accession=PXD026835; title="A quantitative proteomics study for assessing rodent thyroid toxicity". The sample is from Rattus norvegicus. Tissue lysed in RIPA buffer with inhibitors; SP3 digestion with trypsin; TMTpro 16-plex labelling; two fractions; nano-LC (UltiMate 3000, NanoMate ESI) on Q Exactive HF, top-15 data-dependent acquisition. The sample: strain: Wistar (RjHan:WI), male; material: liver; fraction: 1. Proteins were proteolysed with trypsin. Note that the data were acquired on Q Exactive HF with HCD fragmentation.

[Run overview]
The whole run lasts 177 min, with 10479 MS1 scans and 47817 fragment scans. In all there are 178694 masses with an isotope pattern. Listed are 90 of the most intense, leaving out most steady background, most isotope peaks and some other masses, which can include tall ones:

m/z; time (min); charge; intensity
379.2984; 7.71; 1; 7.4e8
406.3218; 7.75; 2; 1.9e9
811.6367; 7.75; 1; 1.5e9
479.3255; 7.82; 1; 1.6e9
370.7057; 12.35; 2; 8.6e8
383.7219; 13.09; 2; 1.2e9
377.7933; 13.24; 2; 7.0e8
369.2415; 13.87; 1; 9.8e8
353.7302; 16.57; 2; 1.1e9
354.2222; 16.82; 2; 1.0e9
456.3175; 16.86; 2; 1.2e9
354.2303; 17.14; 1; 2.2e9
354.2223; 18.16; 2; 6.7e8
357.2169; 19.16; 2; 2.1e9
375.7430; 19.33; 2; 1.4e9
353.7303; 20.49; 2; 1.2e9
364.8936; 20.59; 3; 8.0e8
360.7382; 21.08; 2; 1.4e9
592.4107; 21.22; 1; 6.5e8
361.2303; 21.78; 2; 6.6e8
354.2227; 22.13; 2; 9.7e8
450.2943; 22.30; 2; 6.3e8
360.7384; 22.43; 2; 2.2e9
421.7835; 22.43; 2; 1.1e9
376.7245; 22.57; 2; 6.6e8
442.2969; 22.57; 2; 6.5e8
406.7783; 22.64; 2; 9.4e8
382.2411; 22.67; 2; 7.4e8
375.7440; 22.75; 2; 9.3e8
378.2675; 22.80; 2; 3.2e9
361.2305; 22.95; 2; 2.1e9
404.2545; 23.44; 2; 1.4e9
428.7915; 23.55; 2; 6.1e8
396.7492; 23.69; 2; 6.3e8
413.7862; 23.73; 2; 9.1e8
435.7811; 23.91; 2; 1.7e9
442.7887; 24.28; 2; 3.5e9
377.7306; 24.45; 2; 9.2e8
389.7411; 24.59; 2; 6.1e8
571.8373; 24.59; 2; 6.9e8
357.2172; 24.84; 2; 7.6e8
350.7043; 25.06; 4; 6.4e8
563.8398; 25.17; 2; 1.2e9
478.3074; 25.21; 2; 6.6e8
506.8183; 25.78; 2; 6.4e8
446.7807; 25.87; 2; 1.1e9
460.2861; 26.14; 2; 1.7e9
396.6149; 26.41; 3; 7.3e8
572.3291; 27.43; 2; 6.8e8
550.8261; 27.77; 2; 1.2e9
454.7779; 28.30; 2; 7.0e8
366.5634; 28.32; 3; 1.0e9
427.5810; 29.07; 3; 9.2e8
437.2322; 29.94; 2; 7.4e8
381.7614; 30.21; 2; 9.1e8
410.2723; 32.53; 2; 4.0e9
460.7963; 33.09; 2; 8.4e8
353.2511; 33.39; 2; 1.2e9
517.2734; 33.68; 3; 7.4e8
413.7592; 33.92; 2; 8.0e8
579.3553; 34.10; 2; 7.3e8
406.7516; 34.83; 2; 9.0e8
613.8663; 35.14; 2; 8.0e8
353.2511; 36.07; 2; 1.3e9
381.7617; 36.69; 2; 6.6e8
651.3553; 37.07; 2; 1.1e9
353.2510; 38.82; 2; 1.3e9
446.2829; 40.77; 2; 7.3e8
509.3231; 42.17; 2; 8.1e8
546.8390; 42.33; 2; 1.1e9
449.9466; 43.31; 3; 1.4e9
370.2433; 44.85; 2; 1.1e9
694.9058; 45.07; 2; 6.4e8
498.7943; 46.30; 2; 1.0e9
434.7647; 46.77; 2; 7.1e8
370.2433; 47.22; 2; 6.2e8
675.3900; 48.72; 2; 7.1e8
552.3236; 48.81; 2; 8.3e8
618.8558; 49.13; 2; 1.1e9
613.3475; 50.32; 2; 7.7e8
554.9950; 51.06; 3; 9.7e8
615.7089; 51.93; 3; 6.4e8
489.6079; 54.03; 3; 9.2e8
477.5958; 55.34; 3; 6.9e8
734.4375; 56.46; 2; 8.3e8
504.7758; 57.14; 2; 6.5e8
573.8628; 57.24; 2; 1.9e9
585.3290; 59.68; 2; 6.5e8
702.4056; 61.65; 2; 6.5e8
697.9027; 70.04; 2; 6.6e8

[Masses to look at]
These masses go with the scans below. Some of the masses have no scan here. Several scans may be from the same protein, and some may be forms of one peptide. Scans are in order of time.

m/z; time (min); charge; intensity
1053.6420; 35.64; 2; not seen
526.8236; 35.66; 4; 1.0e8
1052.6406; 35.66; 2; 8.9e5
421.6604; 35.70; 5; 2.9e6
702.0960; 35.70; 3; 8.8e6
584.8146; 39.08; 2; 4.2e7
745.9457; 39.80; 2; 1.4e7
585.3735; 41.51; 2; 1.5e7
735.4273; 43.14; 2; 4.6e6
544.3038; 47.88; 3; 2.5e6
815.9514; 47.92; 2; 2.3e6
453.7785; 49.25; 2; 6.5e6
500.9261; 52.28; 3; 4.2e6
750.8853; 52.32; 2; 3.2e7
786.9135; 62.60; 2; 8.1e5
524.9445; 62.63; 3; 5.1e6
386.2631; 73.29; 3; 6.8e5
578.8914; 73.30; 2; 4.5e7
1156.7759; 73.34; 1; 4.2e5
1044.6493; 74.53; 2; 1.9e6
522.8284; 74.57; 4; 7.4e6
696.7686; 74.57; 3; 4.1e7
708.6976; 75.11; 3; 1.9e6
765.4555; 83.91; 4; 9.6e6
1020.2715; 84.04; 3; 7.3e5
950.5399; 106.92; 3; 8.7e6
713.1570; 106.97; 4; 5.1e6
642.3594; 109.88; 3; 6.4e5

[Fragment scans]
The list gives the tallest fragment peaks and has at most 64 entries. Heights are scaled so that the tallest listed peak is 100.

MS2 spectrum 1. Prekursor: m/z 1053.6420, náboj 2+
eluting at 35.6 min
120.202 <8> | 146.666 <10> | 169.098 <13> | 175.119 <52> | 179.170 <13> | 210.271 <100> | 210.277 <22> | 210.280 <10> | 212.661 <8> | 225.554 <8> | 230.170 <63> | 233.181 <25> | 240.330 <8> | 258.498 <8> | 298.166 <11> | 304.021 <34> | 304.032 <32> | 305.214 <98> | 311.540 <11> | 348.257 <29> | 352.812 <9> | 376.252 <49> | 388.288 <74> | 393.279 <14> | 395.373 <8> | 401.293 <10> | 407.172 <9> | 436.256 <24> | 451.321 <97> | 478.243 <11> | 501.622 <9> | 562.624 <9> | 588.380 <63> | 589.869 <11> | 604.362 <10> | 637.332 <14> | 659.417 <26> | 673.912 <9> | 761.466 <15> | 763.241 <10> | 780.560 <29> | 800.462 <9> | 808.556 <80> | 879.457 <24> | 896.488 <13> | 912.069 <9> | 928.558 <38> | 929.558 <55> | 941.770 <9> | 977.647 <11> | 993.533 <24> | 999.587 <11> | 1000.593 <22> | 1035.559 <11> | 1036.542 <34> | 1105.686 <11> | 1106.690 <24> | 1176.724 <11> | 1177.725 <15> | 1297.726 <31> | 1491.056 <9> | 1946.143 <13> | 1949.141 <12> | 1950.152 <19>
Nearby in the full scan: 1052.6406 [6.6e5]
First choice: (tmtpro)-AK(tmtpro)PAEAPATAHK(tmtpro) picked at isotope +2 (0.99)
Peak identities: [(305.214, "whole tag"), (451.321, "y1"), (808.556, "b2"), (588.380, "y2"), (929.558, "y6 13C"), (376.252, "b1"), (928.558, "y6"), (348.257, "a1"), (780.560, "a2"), (659.417, "y3"), (1106.690, "b5 13C"), (1000.593, "y7 13C"), (1177.725, "b6 13C"), (1176.724, "b6"), (1105.686, "b5"), (999.587, "y7"), (478.243, "int. PATAH")]

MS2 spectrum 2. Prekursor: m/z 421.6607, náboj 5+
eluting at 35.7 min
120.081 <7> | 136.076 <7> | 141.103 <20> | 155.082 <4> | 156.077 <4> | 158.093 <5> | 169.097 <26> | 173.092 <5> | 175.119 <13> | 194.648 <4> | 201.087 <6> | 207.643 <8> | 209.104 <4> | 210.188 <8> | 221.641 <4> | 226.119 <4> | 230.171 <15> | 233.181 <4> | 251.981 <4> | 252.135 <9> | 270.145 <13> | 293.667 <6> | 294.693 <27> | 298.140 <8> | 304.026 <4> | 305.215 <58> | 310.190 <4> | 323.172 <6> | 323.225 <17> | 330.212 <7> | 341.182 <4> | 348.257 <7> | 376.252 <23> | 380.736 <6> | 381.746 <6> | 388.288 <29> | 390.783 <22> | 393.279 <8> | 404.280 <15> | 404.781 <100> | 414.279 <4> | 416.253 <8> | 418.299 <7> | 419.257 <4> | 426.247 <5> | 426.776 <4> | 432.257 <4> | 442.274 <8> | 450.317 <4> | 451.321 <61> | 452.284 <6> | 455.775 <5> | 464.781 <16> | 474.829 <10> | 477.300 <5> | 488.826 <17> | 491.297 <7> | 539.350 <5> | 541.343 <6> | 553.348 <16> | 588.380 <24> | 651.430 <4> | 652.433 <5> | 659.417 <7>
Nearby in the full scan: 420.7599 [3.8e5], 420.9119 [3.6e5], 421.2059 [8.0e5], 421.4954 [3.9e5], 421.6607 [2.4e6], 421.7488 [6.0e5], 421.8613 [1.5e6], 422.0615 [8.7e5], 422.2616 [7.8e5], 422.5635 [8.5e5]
First choice: (tmtpro)-AK(tmtpro)PAEAPATAHK(tmtpro) (0.99)
Peak identities: [(404.781, "b2++"), (451.321, "y1"), (305.215, "whole tag"), (294.693, "y2++"), (169.097, "int. PA"), (588.380, "y2"), (376.252, "b1"), (141.103, "int. PA-CO"), (488.826, "b4++"), (553.348, "b5++"), (464.781, "y6++"), (270.145, "int. PAT"), (252.135, "int. PAT-H2O"), (298.140, "int. PAE"), (416.253, "y5++"), (348.257, "a1"), (330.212, "y3++"), (659.417, "y3"), (491.297, "y7-H2O++"), (201.087, "int. AE"), (380.736, "y4++"), (173.092, "int. AT"), (455.775, "y6-H2O++"), (341.182, "int. APAT"), (209.104, "int. AH"), (310.190, "y6+++"), (155.082, "int. AT-H2O")]

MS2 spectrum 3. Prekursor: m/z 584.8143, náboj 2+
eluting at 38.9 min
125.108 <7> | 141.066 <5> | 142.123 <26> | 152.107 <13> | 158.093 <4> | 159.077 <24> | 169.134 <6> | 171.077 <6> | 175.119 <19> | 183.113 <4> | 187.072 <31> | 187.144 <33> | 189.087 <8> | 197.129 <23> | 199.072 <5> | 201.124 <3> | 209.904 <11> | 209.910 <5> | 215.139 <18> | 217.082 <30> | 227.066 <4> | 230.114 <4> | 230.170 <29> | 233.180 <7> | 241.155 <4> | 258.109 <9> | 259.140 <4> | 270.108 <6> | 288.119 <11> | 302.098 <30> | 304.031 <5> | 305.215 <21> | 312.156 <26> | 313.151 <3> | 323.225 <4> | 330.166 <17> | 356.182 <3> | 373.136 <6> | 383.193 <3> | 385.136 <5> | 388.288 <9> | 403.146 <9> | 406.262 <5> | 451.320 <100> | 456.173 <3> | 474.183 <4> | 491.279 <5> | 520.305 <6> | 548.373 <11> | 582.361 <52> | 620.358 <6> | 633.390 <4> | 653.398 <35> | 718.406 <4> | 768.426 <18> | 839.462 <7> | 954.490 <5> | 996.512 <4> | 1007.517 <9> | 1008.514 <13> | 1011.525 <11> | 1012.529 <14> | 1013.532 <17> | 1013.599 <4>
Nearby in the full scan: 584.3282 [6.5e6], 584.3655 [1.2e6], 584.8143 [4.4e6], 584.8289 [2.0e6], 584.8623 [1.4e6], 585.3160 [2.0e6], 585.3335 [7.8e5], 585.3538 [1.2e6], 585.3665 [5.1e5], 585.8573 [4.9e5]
First choice: unknown

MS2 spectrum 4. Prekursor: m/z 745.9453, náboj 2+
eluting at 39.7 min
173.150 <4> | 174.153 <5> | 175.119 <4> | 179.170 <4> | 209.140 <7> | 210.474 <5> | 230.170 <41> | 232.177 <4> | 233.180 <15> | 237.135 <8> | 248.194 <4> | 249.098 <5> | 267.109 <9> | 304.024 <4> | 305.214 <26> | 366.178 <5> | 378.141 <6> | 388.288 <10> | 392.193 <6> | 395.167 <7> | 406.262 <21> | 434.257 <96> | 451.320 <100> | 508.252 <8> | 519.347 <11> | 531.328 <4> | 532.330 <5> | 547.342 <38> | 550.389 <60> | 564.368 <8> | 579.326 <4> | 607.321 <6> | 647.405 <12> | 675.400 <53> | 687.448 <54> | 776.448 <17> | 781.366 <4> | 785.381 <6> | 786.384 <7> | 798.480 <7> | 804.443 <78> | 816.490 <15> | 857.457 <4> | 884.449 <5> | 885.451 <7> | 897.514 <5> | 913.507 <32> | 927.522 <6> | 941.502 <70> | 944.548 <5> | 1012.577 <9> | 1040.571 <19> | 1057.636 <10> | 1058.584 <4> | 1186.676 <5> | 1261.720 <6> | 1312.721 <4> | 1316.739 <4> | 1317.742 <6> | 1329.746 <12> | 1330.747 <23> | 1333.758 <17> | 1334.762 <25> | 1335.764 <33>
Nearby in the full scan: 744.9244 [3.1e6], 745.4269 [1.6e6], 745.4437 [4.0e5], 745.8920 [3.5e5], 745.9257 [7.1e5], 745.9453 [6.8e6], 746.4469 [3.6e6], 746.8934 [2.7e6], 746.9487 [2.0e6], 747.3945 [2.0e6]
First choice: (tmtpro)-EIQEHVK(tmtpro) (0.50) / (tmtpro)-ELQEHVK(tmtpro) (0.50)
Leucine and isoleucine cannot be told apart here.
Peak identities (first sequence): [(451.320, "y1"), (434.257, "b1"), (804.443, "b4"), (941.502, "b5"), (550.389, "y2"), (687.448, "y3"), (675.400, "b3"), (547.342, "b2"), (913.507, "a5"), (305.214, "whole tag"), (406.262, "a1"), (1040.571, "b6"), (776.448, "a4"), (816.490, "y4"), (647.405, "a3"), (519.347, "a2"), (1057.636, "y6"), (267.109, "int. EH"), (1012.577, "a6"), (237.135, "int. HV"), (508.252, "int. IQEH"), (798.480, "y4-H2O"), (209.140, "int. HV-CO"), (395.167, "int. QEH"), (927.522, "y5-NH3"), (366.178, "int. EHV"), (944.548, "y5"), (249.098, "int. EH-H2O")]

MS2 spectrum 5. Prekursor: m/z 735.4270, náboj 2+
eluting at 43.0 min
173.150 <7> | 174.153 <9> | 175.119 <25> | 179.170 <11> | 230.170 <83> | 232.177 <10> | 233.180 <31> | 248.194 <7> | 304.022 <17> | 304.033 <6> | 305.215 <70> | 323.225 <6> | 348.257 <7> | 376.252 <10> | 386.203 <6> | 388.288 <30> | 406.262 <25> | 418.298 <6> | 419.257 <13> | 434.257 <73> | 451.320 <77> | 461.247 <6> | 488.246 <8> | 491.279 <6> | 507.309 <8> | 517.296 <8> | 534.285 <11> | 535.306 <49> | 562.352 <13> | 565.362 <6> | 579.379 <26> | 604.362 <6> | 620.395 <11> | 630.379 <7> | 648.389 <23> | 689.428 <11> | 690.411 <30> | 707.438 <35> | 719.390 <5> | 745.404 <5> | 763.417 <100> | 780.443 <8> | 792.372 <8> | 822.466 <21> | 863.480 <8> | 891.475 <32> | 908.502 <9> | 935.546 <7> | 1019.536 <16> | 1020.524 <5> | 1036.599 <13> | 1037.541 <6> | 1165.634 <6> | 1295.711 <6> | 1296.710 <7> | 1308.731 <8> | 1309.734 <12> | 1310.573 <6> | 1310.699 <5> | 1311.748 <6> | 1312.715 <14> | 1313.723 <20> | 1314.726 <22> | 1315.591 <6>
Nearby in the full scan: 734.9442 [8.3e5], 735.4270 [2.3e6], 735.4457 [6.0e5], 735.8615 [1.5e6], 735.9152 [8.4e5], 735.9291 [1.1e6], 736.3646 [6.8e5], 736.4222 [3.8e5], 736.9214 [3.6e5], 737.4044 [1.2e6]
First choice: (tmtpro)-ETLDQQK(tmtpro) (0.99)
Peak identities: [(763.417, "b4"), (451.320, "y1"), (434.257, "b1"), (305.215, "whole tag"), (535.306, "b2"), (707.438, "y3"), (891.475, "b5"), (690.411, "y3-NH3"), (579.379, "y2"), (406.262, "a1"), (648.389, "b3"), (822.466, "y4"), (1019.536, "b6"), (562.352, "y2-NH3"), (1036.599, "y6"), (620.395, "a3"), (689.428, "y3-H2O"), (507.309, "a2"), (517.296, "b2-H2O"), (863.480, "a5"), (630.379, "b3-H2O"), (935.546, "y5"), (745.404, "b4-H2O")]

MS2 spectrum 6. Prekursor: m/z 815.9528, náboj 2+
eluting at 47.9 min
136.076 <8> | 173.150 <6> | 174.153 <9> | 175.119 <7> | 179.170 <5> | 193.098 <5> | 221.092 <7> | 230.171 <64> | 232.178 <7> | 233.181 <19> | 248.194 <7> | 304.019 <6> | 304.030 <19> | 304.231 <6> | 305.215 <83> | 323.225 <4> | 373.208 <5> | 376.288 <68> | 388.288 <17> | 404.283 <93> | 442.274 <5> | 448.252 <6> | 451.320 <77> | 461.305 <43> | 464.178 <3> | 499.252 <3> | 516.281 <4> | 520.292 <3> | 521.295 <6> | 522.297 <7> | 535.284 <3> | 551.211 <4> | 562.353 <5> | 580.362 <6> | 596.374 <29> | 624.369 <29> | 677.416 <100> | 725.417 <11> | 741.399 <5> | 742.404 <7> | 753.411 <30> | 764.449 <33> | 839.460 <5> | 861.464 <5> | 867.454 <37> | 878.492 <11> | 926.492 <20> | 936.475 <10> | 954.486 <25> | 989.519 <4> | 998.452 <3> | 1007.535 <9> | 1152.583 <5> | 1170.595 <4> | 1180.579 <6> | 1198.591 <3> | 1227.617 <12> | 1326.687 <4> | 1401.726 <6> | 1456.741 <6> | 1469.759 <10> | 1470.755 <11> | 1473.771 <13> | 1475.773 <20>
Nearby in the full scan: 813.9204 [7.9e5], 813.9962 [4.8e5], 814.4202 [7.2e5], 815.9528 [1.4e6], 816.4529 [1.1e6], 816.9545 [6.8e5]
First choice: (tmtpro)-VGYENSPEK(tmtpro) (0.99)
Peak identities: [(677.416, "y3"), (404.283, "b1"), (305.215, "whole tag"), (451.320, "y1"), (376.288, "a1"), (461.305, "b2"), (867.454, "b5"), (764.449, "y4"), (753.411, "b4"), (596.374, "a3"), (624.369, "b3"), (954.486, "b6"), (926.492, "a6"), (1227.617, "y8"), (878.492, "y5"), (725.417, "a4"), (936.475, "b6-H2O"), (1007.535, "y6"), (136.076, "immonium Y"), (221.092, "int. GY"), (1180.579, "b8"), (580.362, "y2"), (1152.583, "y7-H2O"), (193.098, "int. GY-CO"), (839.460, "a5"), (861.464, "y5-NH3"), (562.353, "y2-H2O"), (989.519, "y6-H2O"), (1170.595, "y7"), (464.178, "int. GYEN")]

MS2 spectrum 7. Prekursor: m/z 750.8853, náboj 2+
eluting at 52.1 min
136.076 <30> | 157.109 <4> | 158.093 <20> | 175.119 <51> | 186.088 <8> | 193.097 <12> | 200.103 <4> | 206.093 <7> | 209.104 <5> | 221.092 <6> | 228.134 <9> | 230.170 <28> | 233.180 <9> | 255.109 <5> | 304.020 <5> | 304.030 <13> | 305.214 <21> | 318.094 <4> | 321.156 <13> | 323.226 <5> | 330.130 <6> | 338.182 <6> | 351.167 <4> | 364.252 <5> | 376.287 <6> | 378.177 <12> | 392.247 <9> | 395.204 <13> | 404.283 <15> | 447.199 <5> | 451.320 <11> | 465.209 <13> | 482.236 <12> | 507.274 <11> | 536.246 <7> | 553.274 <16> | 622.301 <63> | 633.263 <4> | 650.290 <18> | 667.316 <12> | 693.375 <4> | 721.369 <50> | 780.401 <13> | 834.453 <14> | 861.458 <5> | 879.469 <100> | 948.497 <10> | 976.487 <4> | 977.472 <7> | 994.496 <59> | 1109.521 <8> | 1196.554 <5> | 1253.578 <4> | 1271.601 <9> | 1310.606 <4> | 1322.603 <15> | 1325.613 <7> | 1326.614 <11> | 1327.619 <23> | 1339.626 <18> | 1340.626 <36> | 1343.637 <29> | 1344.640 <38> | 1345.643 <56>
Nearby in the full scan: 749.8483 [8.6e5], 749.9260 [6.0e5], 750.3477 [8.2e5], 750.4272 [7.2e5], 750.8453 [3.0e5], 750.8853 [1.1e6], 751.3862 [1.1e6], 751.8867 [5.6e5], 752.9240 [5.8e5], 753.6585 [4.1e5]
First choice: (tmtpro)-SDDVINASGYR (0.99)
Peak identities: [(879.469, "y8"), (622.301, "b3"), (994.496, "y9"), (175.119, "y1"), (721.369, "b4"), (136.076, "immonium Y"), (305.214, "whole tag"), (158.093, "y1-NH3"), (650.290, "y6-NH3"), (553.274, "y5"), (834.453, "b5"), (780.401, "y7"), (395.204, "y3"), (465.209, "y4-NH3"), (321.156, "y2-NH3"), (193.097, "int. GY-CO"), (667.316, "y6"), (482.236, "y4"), (378.177, "y3-NH3"), (507.274, "b2"), (948.497, "b6"), (392.247, "b1"), (228.134, "int. IN"), (186.088, "int. NA"), (1109.521, "y10"), (536.246, "y5-NH3"), (977.472, "y9-NH3"), (221.092, "int. GY"), (338.182, "y2"), (330.130, "int. DDV"), (861.458, "y8-H2O"), (364.252, "a1"), (157.109, "y1-H2O"), (976.487, "y9-H2O"), (693.375, "a4")]

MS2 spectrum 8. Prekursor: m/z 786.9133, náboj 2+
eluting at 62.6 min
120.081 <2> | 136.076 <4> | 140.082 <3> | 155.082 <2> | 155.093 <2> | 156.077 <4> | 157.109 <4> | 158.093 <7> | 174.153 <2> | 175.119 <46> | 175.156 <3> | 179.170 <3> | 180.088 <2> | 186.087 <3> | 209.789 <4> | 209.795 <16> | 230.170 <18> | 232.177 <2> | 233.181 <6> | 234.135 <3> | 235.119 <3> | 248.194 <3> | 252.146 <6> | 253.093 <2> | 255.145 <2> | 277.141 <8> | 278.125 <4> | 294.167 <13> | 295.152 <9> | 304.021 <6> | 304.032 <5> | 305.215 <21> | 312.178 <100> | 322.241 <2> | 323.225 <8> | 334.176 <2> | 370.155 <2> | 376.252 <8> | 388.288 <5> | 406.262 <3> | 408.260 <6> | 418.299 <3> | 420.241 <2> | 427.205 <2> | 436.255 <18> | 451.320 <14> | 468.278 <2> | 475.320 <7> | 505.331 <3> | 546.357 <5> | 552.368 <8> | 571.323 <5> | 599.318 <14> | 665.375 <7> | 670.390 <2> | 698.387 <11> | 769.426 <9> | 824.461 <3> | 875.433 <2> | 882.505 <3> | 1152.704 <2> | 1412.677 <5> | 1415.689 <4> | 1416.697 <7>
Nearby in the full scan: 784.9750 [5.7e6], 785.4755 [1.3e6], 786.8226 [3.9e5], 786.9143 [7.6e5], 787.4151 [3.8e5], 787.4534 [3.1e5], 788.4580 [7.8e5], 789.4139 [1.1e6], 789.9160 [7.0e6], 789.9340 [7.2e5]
First choice: (tmtpro)-MYVALTYDHR (0.99)
Peak identities: [(312.178, "y2"), (175.119, "y1"), (305.215, "whole tag"), (436.255, "b1"), (599.318, "b2"), (294.167, "y2-H2O"), (698.387, "b3"), (769.426, "b4"), (295.152, "y2-NH3"), (158.093, "y1-NH3"), (408.260, "a1"), (571.323, "a2"), (136.076, "immonium Y"), (157.109, "y1-H2O"), (882.505, "b5"), (334.176, "int. YVA"), (253.093, "int. DH"), (670.390, "a3"), (427.205, "y3"), (875.433, "y7")]

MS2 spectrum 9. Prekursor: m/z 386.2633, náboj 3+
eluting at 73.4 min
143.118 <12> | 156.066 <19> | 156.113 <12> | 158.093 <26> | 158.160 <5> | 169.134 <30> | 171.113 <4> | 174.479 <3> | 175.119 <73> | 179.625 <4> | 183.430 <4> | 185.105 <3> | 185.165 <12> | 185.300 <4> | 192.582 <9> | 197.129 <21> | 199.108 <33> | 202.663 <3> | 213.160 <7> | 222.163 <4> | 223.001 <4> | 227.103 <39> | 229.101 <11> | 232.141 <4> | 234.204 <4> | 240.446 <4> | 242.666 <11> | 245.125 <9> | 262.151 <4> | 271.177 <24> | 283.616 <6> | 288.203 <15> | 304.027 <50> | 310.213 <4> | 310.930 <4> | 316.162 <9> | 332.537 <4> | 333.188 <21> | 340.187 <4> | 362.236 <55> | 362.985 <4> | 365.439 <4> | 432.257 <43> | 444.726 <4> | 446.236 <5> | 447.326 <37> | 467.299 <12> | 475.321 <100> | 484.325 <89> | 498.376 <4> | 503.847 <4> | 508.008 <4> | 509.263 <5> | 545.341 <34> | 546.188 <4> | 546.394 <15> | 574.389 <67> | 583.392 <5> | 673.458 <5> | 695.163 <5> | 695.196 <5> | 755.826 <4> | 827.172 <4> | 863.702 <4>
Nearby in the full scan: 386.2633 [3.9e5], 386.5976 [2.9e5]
First choice: (tmtpro)-GLVVPVIR (0.99)
Peak identities: [(475.321, "b2"), (484.325, "y4"), (175.119, "y1"), (574.389, "b3"), (362.236, "b1"), (447.326, "a2"), (169.134, "int. VP-CO"), (158.093, "y1-NH3"), (271.177, "y2-NH3"), (197.129, "int. VP"), (546.394, "a3"), (288.203, "y2"), (185.165, "int. LV-CO"), (467.299, "y4-NH3"), (242.666, "y4++"), (213.160, "int. LV"), (673.458, "b4"), (583.392, "y5"), (310.213, "int. PVI")]

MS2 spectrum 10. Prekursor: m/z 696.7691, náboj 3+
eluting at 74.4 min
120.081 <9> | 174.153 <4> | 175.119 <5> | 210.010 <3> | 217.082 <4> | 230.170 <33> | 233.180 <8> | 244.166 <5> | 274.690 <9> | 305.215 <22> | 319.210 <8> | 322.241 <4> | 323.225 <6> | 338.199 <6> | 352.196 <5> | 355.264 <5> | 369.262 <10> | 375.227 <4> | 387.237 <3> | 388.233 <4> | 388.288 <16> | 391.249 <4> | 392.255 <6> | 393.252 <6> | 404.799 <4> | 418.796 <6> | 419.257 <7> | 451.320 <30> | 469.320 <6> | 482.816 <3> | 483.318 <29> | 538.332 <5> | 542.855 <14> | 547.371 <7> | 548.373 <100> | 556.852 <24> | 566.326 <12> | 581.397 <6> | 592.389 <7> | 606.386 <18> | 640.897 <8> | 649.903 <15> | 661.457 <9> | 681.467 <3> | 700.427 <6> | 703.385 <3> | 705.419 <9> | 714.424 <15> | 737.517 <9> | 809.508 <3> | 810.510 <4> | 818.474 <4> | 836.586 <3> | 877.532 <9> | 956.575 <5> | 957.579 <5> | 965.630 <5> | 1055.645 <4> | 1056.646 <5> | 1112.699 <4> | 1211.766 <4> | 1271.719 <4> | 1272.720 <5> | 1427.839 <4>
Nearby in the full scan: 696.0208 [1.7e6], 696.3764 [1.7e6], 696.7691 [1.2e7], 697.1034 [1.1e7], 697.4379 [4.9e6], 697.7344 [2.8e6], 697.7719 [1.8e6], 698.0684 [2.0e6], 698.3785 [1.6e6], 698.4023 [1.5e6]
First choice: (tmtpro)-K(tmtpro)VEFVSELPK(tmtpro) (0.99)
Peak identities: [(548.373, "y2"), (451.320, "y1"), (483.318, "b3++"), (556.852, "b4++"), (305.215, "whole tag"), (606.386, "b5++"), (649.903, "b6++"), (714.424, "b7++"), (369.262, "b1++"), (120.081, "immonium F"), (661.457, "y3"), (705.419, "b7-H2O++"), (877.532, "y5"), (737.517, "b1"), (274.690, "y2++"), (640.897, "b6-H2O++"), (418.796, "b2++"), (965.630, "b3"), (375.227, "y7+++"), (1112.699, "b4"), (217.082, "int. SE"), (1427.839, "b7"), (1211.766, "b5"), (836.586, "b2"), (387.237, "y4-NH3++")]

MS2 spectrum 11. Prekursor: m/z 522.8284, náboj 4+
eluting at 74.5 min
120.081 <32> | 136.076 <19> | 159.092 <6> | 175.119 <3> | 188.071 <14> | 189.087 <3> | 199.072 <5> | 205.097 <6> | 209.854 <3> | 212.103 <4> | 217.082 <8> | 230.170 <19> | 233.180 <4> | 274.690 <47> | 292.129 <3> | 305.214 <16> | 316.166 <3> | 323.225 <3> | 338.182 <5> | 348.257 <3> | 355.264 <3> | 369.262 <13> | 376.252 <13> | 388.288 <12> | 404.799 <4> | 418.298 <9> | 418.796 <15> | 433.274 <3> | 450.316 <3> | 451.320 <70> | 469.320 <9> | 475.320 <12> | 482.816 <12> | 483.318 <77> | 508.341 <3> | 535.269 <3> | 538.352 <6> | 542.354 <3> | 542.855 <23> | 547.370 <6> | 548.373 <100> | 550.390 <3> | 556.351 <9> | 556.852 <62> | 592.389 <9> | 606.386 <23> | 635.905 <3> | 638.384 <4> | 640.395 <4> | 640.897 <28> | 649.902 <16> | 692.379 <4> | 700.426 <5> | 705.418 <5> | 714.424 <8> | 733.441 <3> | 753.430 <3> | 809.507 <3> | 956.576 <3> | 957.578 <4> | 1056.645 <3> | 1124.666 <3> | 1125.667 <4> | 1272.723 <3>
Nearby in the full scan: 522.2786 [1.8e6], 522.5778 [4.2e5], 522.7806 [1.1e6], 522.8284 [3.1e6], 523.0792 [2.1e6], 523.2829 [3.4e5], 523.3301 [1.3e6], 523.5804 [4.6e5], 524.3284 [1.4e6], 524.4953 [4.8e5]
Same neutral mass as scan 10, at another charge and at about the same time. Shared peaks include that scan's b3++, b4++, b5++, b6++, b7++, y1, y2 and y2++.
First choice: (tmtpro)-K(tmtpro)VEFVSELPK(tmtpro) (0.99)
Peak identities: [(548.373, "y2"), (483.318, "b3++"), (451.320, "y1"), (556.852, "b4++"), (274.690, "y2++"), (120.081, "immonium F"), (640.897, "b6-H2O++"), (606.386, "b5++"), (649.902, "b6++"), (305.214, "whole tag"), (418.796, "b2++"), (369.262, "b1++"), (217.082, "int. SE"), (714.424, "b7++"), (705.418, "b7-H2O++"), (199.072, "int. SE-H2O"), (189.087, "int. SE-CO")]

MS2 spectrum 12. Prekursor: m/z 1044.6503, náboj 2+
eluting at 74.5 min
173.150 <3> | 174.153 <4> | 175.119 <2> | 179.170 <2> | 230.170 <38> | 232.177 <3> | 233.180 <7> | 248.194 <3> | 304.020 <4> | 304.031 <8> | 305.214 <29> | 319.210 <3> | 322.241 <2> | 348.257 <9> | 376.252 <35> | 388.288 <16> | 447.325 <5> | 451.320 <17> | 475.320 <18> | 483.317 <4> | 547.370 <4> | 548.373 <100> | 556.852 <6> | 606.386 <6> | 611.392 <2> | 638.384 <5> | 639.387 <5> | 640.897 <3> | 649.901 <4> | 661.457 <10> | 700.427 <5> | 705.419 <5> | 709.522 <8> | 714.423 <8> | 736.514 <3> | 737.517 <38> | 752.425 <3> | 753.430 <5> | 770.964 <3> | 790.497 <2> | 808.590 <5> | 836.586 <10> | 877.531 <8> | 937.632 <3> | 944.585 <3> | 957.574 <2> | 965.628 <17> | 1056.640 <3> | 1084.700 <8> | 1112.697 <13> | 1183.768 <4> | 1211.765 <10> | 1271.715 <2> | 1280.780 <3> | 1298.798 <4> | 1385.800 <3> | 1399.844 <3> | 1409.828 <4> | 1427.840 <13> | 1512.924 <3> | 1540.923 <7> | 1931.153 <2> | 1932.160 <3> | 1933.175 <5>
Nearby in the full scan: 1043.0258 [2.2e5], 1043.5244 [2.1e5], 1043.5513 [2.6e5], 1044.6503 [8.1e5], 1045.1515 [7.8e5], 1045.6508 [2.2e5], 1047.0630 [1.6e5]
Same neutral mass as scan 10, in a different charge state and at about the same time. The peaks in common include scan 10's b5++, b6++, b7, b7++, y1, y2, y3 and y5.
First choice: (tmtpro)-K(tmtpro)VEFVSELPK(tmtpro) (0.99)
Peak identities: [(548.373, "y2"), (737.517, "b1"), (305.214, "whole tag"), (451.320, "y1"), (965.628, "b3"), (1112.697, "b4"), (1427.840, "b7"), (661.457, "y3"), (1211.765, "b5"), (836.586, "b2"), (877.531, "y5"), (714.423, "b7++"), (1084.700, "a4"), (709.522, "a1"), (1540.923, "b8"), (606.386, "b5++"), (808.590, "a2"), (705.419, "b7-H2O++"), (1409.828, "b7-H2O"), (1298.798, "b6"), (649.901, "b6++"), (1183.768, "a5"), (1399.844, "a7"), (770.964, "b8++"), (937.632, "a3"), (640.897, "b6-H2O++"), (1280.780, "b6-H2O"), (1512.924, "a8"), (790.497, "y4")]

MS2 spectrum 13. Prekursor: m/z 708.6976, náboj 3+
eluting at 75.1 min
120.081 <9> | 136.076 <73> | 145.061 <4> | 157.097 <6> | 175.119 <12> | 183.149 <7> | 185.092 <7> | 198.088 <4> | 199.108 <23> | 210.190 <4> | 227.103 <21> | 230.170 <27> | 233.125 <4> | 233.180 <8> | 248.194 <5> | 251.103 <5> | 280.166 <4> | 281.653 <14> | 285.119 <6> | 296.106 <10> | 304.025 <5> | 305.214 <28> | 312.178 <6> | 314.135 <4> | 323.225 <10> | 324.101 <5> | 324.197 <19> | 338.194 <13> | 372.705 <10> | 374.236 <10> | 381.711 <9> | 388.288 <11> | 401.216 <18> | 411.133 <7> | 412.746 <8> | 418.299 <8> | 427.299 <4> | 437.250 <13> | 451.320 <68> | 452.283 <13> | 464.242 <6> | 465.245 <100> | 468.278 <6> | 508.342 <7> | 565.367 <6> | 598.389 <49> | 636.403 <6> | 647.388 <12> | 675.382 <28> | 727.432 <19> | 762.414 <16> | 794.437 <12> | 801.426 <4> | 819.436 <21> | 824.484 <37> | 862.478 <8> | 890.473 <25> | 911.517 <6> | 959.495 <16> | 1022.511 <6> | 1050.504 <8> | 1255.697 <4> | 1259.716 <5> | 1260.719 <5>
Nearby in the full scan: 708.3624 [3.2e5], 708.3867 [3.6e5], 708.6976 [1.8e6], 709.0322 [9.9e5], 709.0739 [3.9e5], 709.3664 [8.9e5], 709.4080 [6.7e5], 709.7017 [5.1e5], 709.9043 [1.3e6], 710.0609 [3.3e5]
First choice: (tmtpro)-C(cam)PLSGAC(cam)YSPEFK(tmtpro) (0.99)
Peak identities: [(465.245, "b1"), (136.076, "immonium Y"), (451.320, "y1"), (598.389, "y2"), (824.484, "y4"), (675.382, "b3"), (305.214, "whole tag"), (890.473, "b6"), (199.108, "int. PE-CO"), (227.103, "int. PE"), (819.436, "b5"), (727.432, "y3"), (762.414, "b4"), (437.250, "a1"), (647.388, "a3"), (296.106, "int. C(cam)Y-CO"), (120.081, "immonium F"), (1050.504, "b7"), (862.478, "a6"), (412.746, "y4++"), (411.133, "int. C(cam)YS"), (185.092, "int. SP"), (911.517, "y5"), (1022.511, "a7"), (157.097, "int. SP-CO"), (251.103, "int. YS"), (324.101, "int. C(cam)Y"), (314.135, "int. SPE"), (145.061, "int. SG"), (801.426, "b5-H2O")]

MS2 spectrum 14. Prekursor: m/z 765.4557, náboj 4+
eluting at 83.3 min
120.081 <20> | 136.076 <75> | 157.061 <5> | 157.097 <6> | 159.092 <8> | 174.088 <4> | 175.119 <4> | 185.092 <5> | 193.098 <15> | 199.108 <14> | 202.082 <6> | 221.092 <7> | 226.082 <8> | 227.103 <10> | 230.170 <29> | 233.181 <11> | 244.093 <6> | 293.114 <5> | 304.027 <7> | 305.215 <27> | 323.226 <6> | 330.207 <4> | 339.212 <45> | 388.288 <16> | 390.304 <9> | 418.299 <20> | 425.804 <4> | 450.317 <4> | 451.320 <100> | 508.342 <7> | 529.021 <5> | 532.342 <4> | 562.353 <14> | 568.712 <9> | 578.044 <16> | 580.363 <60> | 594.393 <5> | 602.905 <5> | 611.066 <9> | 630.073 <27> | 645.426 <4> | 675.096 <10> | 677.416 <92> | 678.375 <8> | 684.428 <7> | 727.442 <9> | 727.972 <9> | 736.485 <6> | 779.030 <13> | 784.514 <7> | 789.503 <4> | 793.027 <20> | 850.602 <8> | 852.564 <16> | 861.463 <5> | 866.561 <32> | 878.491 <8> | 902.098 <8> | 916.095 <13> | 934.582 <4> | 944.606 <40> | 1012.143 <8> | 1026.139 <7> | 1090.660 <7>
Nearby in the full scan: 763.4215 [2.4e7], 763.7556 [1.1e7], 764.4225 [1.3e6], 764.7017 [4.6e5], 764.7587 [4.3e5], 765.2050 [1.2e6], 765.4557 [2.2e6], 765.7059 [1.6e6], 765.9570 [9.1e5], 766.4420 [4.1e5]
First choice: (tmtpro)-IK(tmtpro)PTRPLGLFVGYENSPEK(tmtpro) picked at isotope +1 (0.99)
Peak identities: [(451.320, "y1"), (677.416, "y3"), (136.076, "immonium Y"), (580.363, "y2"), (339.212, "y3++"), (944.606, "b12++"), (866.561, "b10++"), (305.215, "whole tag"), (630.073, "b12+++"), (120.081, "immonium F"), (793.027, "b9++"), (418.299, "b1"), (578.044, "b10+++"), (193.098, "int. GY-CO"), (562.353, "y2-H2O"), (199.108, "int. PT"), (916.095, "b11++"), (227.103, "int. PE"), (611.066, "b11+++"), (727.972, "b8-NH3++"), (390.304, "a1"), (727.442, "b14+++"), (850.602, "b2"), (878.491, "y5"), (226.082, "int. EN-H2O"), (784.514, "b9-NH3++"), (1090.660, "b14++"), (1026.139, "b13++"), (684.428, "b13+++"), (221.092, "int. GY"), (157.097, "int. VG"), (736.485, "b8++"), (244.093, "int. EN"), (202.082, "int. NS"), (529.021, "b9+++"), (602.905, "b5++"), (594.393, "b5-NH3++"), (185.092, "int. SP"), (861.463, "y5-NH3"), (293.114, "int. YE"), (174.088, "int. NS-CO"), (425.804, "b2++"), (330.207, "y3-H2O++")]

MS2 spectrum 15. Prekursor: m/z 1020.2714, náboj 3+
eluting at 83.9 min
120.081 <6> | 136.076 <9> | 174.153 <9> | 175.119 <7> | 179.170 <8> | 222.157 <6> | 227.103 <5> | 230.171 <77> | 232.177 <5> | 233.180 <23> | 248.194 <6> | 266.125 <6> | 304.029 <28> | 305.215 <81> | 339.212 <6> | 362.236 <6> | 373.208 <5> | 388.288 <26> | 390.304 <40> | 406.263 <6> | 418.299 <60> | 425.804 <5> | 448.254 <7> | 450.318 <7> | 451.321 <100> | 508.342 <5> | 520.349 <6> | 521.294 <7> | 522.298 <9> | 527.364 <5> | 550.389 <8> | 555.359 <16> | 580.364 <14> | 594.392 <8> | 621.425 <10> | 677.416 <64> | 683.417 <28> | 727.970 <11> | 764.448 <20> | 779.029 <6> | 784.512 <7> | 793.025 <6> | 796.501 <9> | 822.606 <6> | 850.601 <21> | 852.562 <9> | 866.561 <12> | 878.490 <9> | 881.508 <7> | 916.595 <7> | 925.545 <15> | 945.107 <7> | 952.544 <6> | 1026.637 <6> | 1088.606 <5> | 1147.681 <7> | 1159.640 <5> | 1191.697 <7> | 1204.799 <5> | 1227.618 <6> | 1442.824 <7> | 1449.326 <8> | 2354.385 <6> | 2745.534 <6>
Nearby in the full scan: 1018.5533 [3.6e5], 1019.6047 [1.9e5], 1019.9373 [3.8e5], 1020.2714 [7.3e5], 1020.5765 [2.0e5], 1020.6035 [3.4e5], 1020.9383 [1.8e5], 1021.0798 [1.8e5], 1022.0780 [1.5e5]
First choice: (tmtpro)-IK(tmtpro)PTRPLGLFVGYENSPEK(tmtpro) picked at isotope +1 (0.99)
Peak identities: [(451.321, "y1"), (305.215, "whole tag"), (677.416, "y3"), (418.299, "b1"), (390.304, "a1"), (850.601, "b2"), (764.448, "y4"), (580.364, "y2"), (866.561, "b10++"), (727.970, "b8-NH3++"), (878.490, "y5"), (136.076, "immonium Y"), (594.392, "b5-NH3++"), (784.512, "b9-NH3++"), (1147.681, "b15++"), (1227.618, "y8"), (793.025, "b9++"), (339.212, "y3++"), (120.081, "immonium F"), (822.606, "a2"), (1204.799, "b5"), (425.804, "b2++"), (227.103, "int. PE")]

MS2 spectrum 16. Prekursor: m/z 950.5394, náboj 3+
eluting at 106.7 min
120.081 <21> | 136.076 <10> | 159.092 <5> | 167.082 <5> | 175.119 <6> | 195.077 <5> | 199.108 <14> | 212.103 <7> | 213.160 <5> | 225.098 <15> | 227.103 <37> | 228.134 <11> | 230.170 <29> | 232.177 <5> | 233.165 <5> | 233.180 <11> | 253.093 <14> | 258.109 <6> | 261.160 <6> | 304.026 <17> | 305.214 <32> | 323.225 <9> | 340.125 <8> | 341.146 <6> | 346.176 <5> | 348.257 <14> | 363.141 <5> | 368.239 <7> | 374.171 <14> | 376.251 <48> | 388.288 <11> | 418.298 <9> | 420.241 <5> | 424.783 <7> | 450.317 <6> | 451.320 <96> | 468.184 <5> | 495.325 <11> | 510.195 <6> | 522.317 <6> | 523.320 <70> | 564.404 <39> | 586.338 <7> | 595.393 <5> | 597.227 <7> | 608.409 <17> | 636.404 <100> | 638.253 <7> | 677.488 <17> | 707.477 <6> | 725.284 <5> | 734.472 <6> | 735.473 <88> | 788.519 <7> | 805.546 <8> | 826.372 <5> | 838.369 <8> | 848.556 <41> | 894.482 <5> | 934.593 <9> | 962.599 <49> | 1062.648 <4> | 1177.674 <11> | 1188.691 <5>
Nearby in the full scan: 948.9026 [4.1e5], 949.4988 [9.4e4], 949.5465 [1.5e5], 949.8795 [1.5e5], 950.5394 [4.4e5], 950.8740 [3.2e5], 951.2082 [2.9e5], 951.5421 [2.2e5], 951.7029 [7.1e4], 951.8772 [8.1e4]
First choice: (tmtpro)-AFIVLNPEFLSHDQEQLIK(tmtpro) (0.99)
Peak identities: [(636.404, "b3"), (451.320, "y1"), (735.473, "b4"), (523.320, "b2"), (962.599, "b6"), (376.251, "b1"), (848.556, "b5"), (564.404, "y2"), (227.103, "int. PE"), (305.214, "whole tag"), (120.081, "immonium F"), (608.409, "a3"), (677.488, "y3"), (225.098, "int. SH"), (374.171, "int. PEF"), (348.257, "a1"), (199.108, "int. PE-CO"), (253.093, "int. HD"), (1177.674, "y7"), (228.134, "int. LN"), (495.325, "a2"), (934.593, "y5"), (340.125, "int. SHD"), (805.546, "y4"), (212.103, "int. NP"), (788.519, "y4-NH3"), (707.477, "a4"), (510.195, "int. HDQE"), (261.160, "int. FI"), (341.146, "int. NPE"), (258.109, "int. QE"), (468.184, "int. SHDQ"), (213.160, "int. IV"), (233.165, "int. FI-CO"), (894.482, "b13++"), (1188.691, "b8"), (1062.648, "y6")]

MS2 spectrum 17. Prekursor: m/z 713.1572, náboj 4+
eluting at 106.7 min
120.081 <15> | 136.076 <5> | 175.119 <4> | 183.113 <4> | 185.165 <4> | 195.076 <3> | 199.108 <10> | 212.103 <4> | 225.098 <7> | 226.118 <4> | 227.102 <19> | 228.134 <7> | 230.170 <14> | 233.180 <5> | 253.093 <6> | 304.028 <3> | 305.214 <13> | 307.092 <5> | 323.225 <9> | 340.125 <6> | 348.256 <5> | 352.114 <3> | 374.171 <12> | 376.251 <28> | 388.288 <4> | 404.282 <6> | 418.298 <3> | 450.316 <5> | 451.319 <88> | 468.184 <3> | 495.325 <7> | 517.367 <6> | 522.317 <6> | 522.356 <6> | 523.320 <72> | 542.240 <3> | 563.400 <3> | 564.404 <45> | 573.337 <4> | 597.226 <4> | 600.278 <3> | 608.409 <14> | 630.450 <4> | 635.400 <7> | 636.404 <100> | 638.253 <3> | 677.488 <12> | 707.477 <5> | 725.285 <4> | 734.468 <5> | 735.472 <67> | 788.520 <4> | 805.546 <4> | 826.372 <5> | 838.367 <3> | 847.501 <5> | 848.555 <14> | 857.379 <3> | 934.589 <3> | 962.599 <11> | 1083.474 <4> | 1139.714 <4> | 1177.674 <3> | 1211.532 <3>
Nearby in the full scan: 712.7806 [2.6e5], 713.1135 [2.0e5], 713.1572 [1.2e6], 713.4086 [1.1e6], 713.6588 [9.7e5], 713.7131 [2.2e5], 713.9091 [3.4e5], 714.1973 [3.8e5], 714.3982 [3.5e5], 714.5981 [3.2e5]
Same neutral mass as scan 16, in a different charge state and at about the same time. Recurring here: that scan's b5, b6, y1, y2, y3, y4, y5 and y7.
First choice: (tmtpro)-AFIVLNPEFLSHDQEQLIK(tmtpro) (0.99)
Peak identities: [(636.404, "b3"), (451.319, "y1"), (523.320, "b2"), (735.472, "b4"), (564.404, "y2"), (376.251, "b1"), (227.102, "int. PE"), (120.081, "immonium F"), (608.409, "a3"), (848.555, "b5"), (305.214, "whole tag"), (677.488, "y3"), (374.171, "int. PEF"), (962.599, "b6"), (199.108, "int. PE-CO"), (228.134, "int. LN"), (225.098, "int. SH"), (495.325, "a2"), (253.093, "int. HD"), (340.125, "int. SHD"), (707.477, "a4"), (348.256, "a1"), (212.103, "int. NP"), (805.546, "y4"), (788.520, "y4-NH3"), (1177.674, "y7"), (934.589, "y5"), (468.184, "int. SHDQ")]

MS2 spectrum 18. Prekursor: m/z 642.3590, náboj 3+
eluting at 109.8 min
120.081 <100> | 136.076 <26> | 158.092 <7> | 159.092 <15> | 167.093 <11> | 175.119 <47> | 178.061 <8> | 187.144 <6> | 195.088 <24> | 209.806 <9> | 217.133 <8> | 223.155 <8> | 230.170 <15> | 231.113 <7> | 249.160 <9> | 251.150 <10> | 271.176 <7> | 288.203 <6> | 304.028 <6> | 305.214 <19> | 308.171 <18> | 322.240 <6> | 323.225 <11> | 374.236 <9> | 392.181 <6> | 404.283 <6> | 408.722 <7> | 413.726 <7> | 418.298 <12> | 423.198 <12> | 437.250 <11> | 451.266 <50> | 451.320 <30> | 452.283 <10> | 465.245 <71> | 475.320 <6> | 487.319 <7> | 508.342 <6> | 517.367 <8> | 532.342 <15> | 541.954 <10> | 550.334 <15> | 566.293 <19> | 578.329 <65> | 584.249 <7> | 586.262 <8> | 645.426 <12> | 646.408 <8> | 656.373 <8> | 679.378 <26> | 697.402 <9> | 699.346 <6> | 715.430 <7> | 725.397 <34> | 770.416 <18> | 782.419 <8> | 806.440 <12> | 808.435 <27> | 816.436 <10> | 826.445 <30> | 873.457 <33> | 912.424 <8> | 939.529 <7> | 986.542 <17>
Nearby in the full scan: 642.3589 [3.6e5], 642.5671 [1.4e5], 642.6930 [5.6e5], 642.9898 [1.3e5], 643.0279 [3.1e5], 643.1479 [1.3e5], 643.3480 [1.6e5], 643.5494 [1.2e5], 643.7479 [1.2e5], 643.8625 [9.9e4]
First choice: (tmtpro)-C(cam)LFTLLGHLDYIR (0.99)
Peak identities: [(120.081, "immonium F"), (465.245, "b1"), (578.329, "b2"), (451.266, "y3"), (175.119, "y1"), (725.397, "b3"), (873.457, "y7"), (826.445, "b4"), (808.435, "b4-H2O"), (136.076, "immonium Y"), (679.378, "y5"), (195.088, "int. GH"), (566.293, "y4"), (305.214, "whole tag"), (308.171, "int. LGH"), (986.542, "y8"), (550.334, "a2"), (423.198, "int. GHLD"), (167.093, "int. GH-CO"), (437.250, "a1"), (251.150, "int. HL"), (816.436, "y6"), (697.402, "a3"), (223.155, "int. HL-CO"), (408.722, "y6++"), (271.176, "y2-NH3"), (158.092, "y1-NH3"), (939.529, "b5"), (392.181, "int. LDY"), (288.203, "y2")]
Another precursor seems to contribute: (tmtpro)-FFGNPFSQLYMDR (3+, m/z 642.66): y4 584.249, b3 656.373, b4 770.416, y7 912.424

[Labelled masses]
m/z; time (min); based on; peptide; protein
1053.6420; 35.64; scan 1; (tmtpro)-AK(tmtpro)PAEAPATAHK(tmtpro) picked at isotope +2; a variant or close relative of Dlst
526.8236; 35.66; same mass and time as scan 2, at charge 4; (tmtpro)-AK(tmtpro)PAEAPATAHK(tmtpro); a variant or close relative of Dlst
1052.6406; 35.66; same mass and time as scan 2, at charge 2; (tmtpro)-AK(tmtpro)PAEAPATAHK(tmtpro); a variant or close relative of Dlst
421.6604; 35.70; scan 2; (tmtpro)-AK(tmtpro)PAEAPATAHK(tmtpro); a variant or close relative of Dlst
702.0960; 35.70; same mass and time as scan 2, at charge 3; (tmtpro)-AK(tmtpro)PAEAPATAHK(tmtpro); a variant or close relative of Dlst
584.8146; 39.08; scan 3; unassigned; -
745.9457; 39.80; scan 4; (tmtpro)-EIQEHVK(tmtpro) (I or L uncertain); Acsm1 (or a close relative)
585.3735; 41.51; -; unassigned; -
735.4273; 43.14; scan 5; (tmtpro)-ETLDQQK(tmtpro); Copa
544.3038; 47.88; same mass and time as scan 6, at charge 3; (tmtpro)-VGYENSPEK(tmtpro); Acsm1
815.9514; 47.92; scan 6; (tmtpro)-VGYENSPEK(tmtpro); Acsm1
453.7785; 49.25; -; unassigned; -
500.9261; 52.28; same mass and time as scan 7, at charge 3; (tmtpro)-SDDVINASGYR; Acsm1
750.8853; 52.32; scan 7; (tmtpro)-SDDVINASGYR; Acsm1
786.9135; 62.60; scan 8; (tmtpro)-MYVALTYDHR; Dlst
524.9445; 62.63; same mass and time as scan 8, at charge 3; (tmtpro)-MYVALTYDHR; Dlst
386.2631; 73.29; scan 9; (tmtpro)-GLVVPVIR; Dlst
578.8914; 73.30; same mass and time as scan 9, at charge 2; (tmtpro)-GLVVPVIR; Dlst
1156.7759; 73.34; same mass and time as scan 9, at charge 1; (tmtpro)-GLVVPVIR; Dlst
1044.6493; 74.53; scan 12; (tmtpro)-K(tmtpro)VEFVSELPK(tmtpro); Acsm1
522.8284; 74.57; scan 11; (tmtpro)-K(tmtpro)VEFVSELPK(tmtpro); Acsm1
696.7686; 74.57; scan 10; (tmtpro)-K(tmtpro)VEFVSELPK(tmtpro); Acsm1
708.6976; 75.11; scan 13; (tmtpro)-C(cam)PLSGAC(cam)YSPEFK(tmtpro); Copa
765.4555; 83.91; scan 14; (tmtpro)-IK(tmtpro)PTRPLGLFVGYENSPEK(tmtpro) picked at isotope +1; Acsm1
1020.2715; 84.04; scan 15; (tmtpro)-IK(tmtpro)PTRPLGLFVGYENSPEK(tmtpro) picked at isotope +1; Acsm1
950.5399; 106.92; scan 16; (tmtpro)-AFIVLNPEFLSHDQEQLIK(tmtpro); Acsm1
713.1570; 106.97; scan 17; (tmtpro)-AFIVLNPEFLSHDQEQLIK(tmtpro); Acsm1
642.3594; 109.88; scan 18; (tmtpro)-C(cam)LFTLLGHLDYIR; Copa

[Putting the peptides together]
- Scans 1, 2, 8 and 9: 3 peptides of Dihydrolipoyllysine-residue succinyltransferase component of 2-oxoglutarate dehydrogenase complex, mitochondrial (Dlst, Q01205) or of its close relatives.
- Scans 4, 6, 7, 10, 11, 12, 14, 15, 16 and 17: 6 peptides of medium-chain acyl-CoA ligase (Acsm1, B5DFA3). These scans cover residues 420-438, 468-478, 513-538 and 549-558 of its 577 residues. 1 of the peptides could also come from a close relative.
- Scans 5, 13 and 18: 3 peptides of Coatomer subunit alpha (Copa, G3V6T1). These scans cover residues 88-100, 1079-1085 and 1188-1200 of its 1227 residues.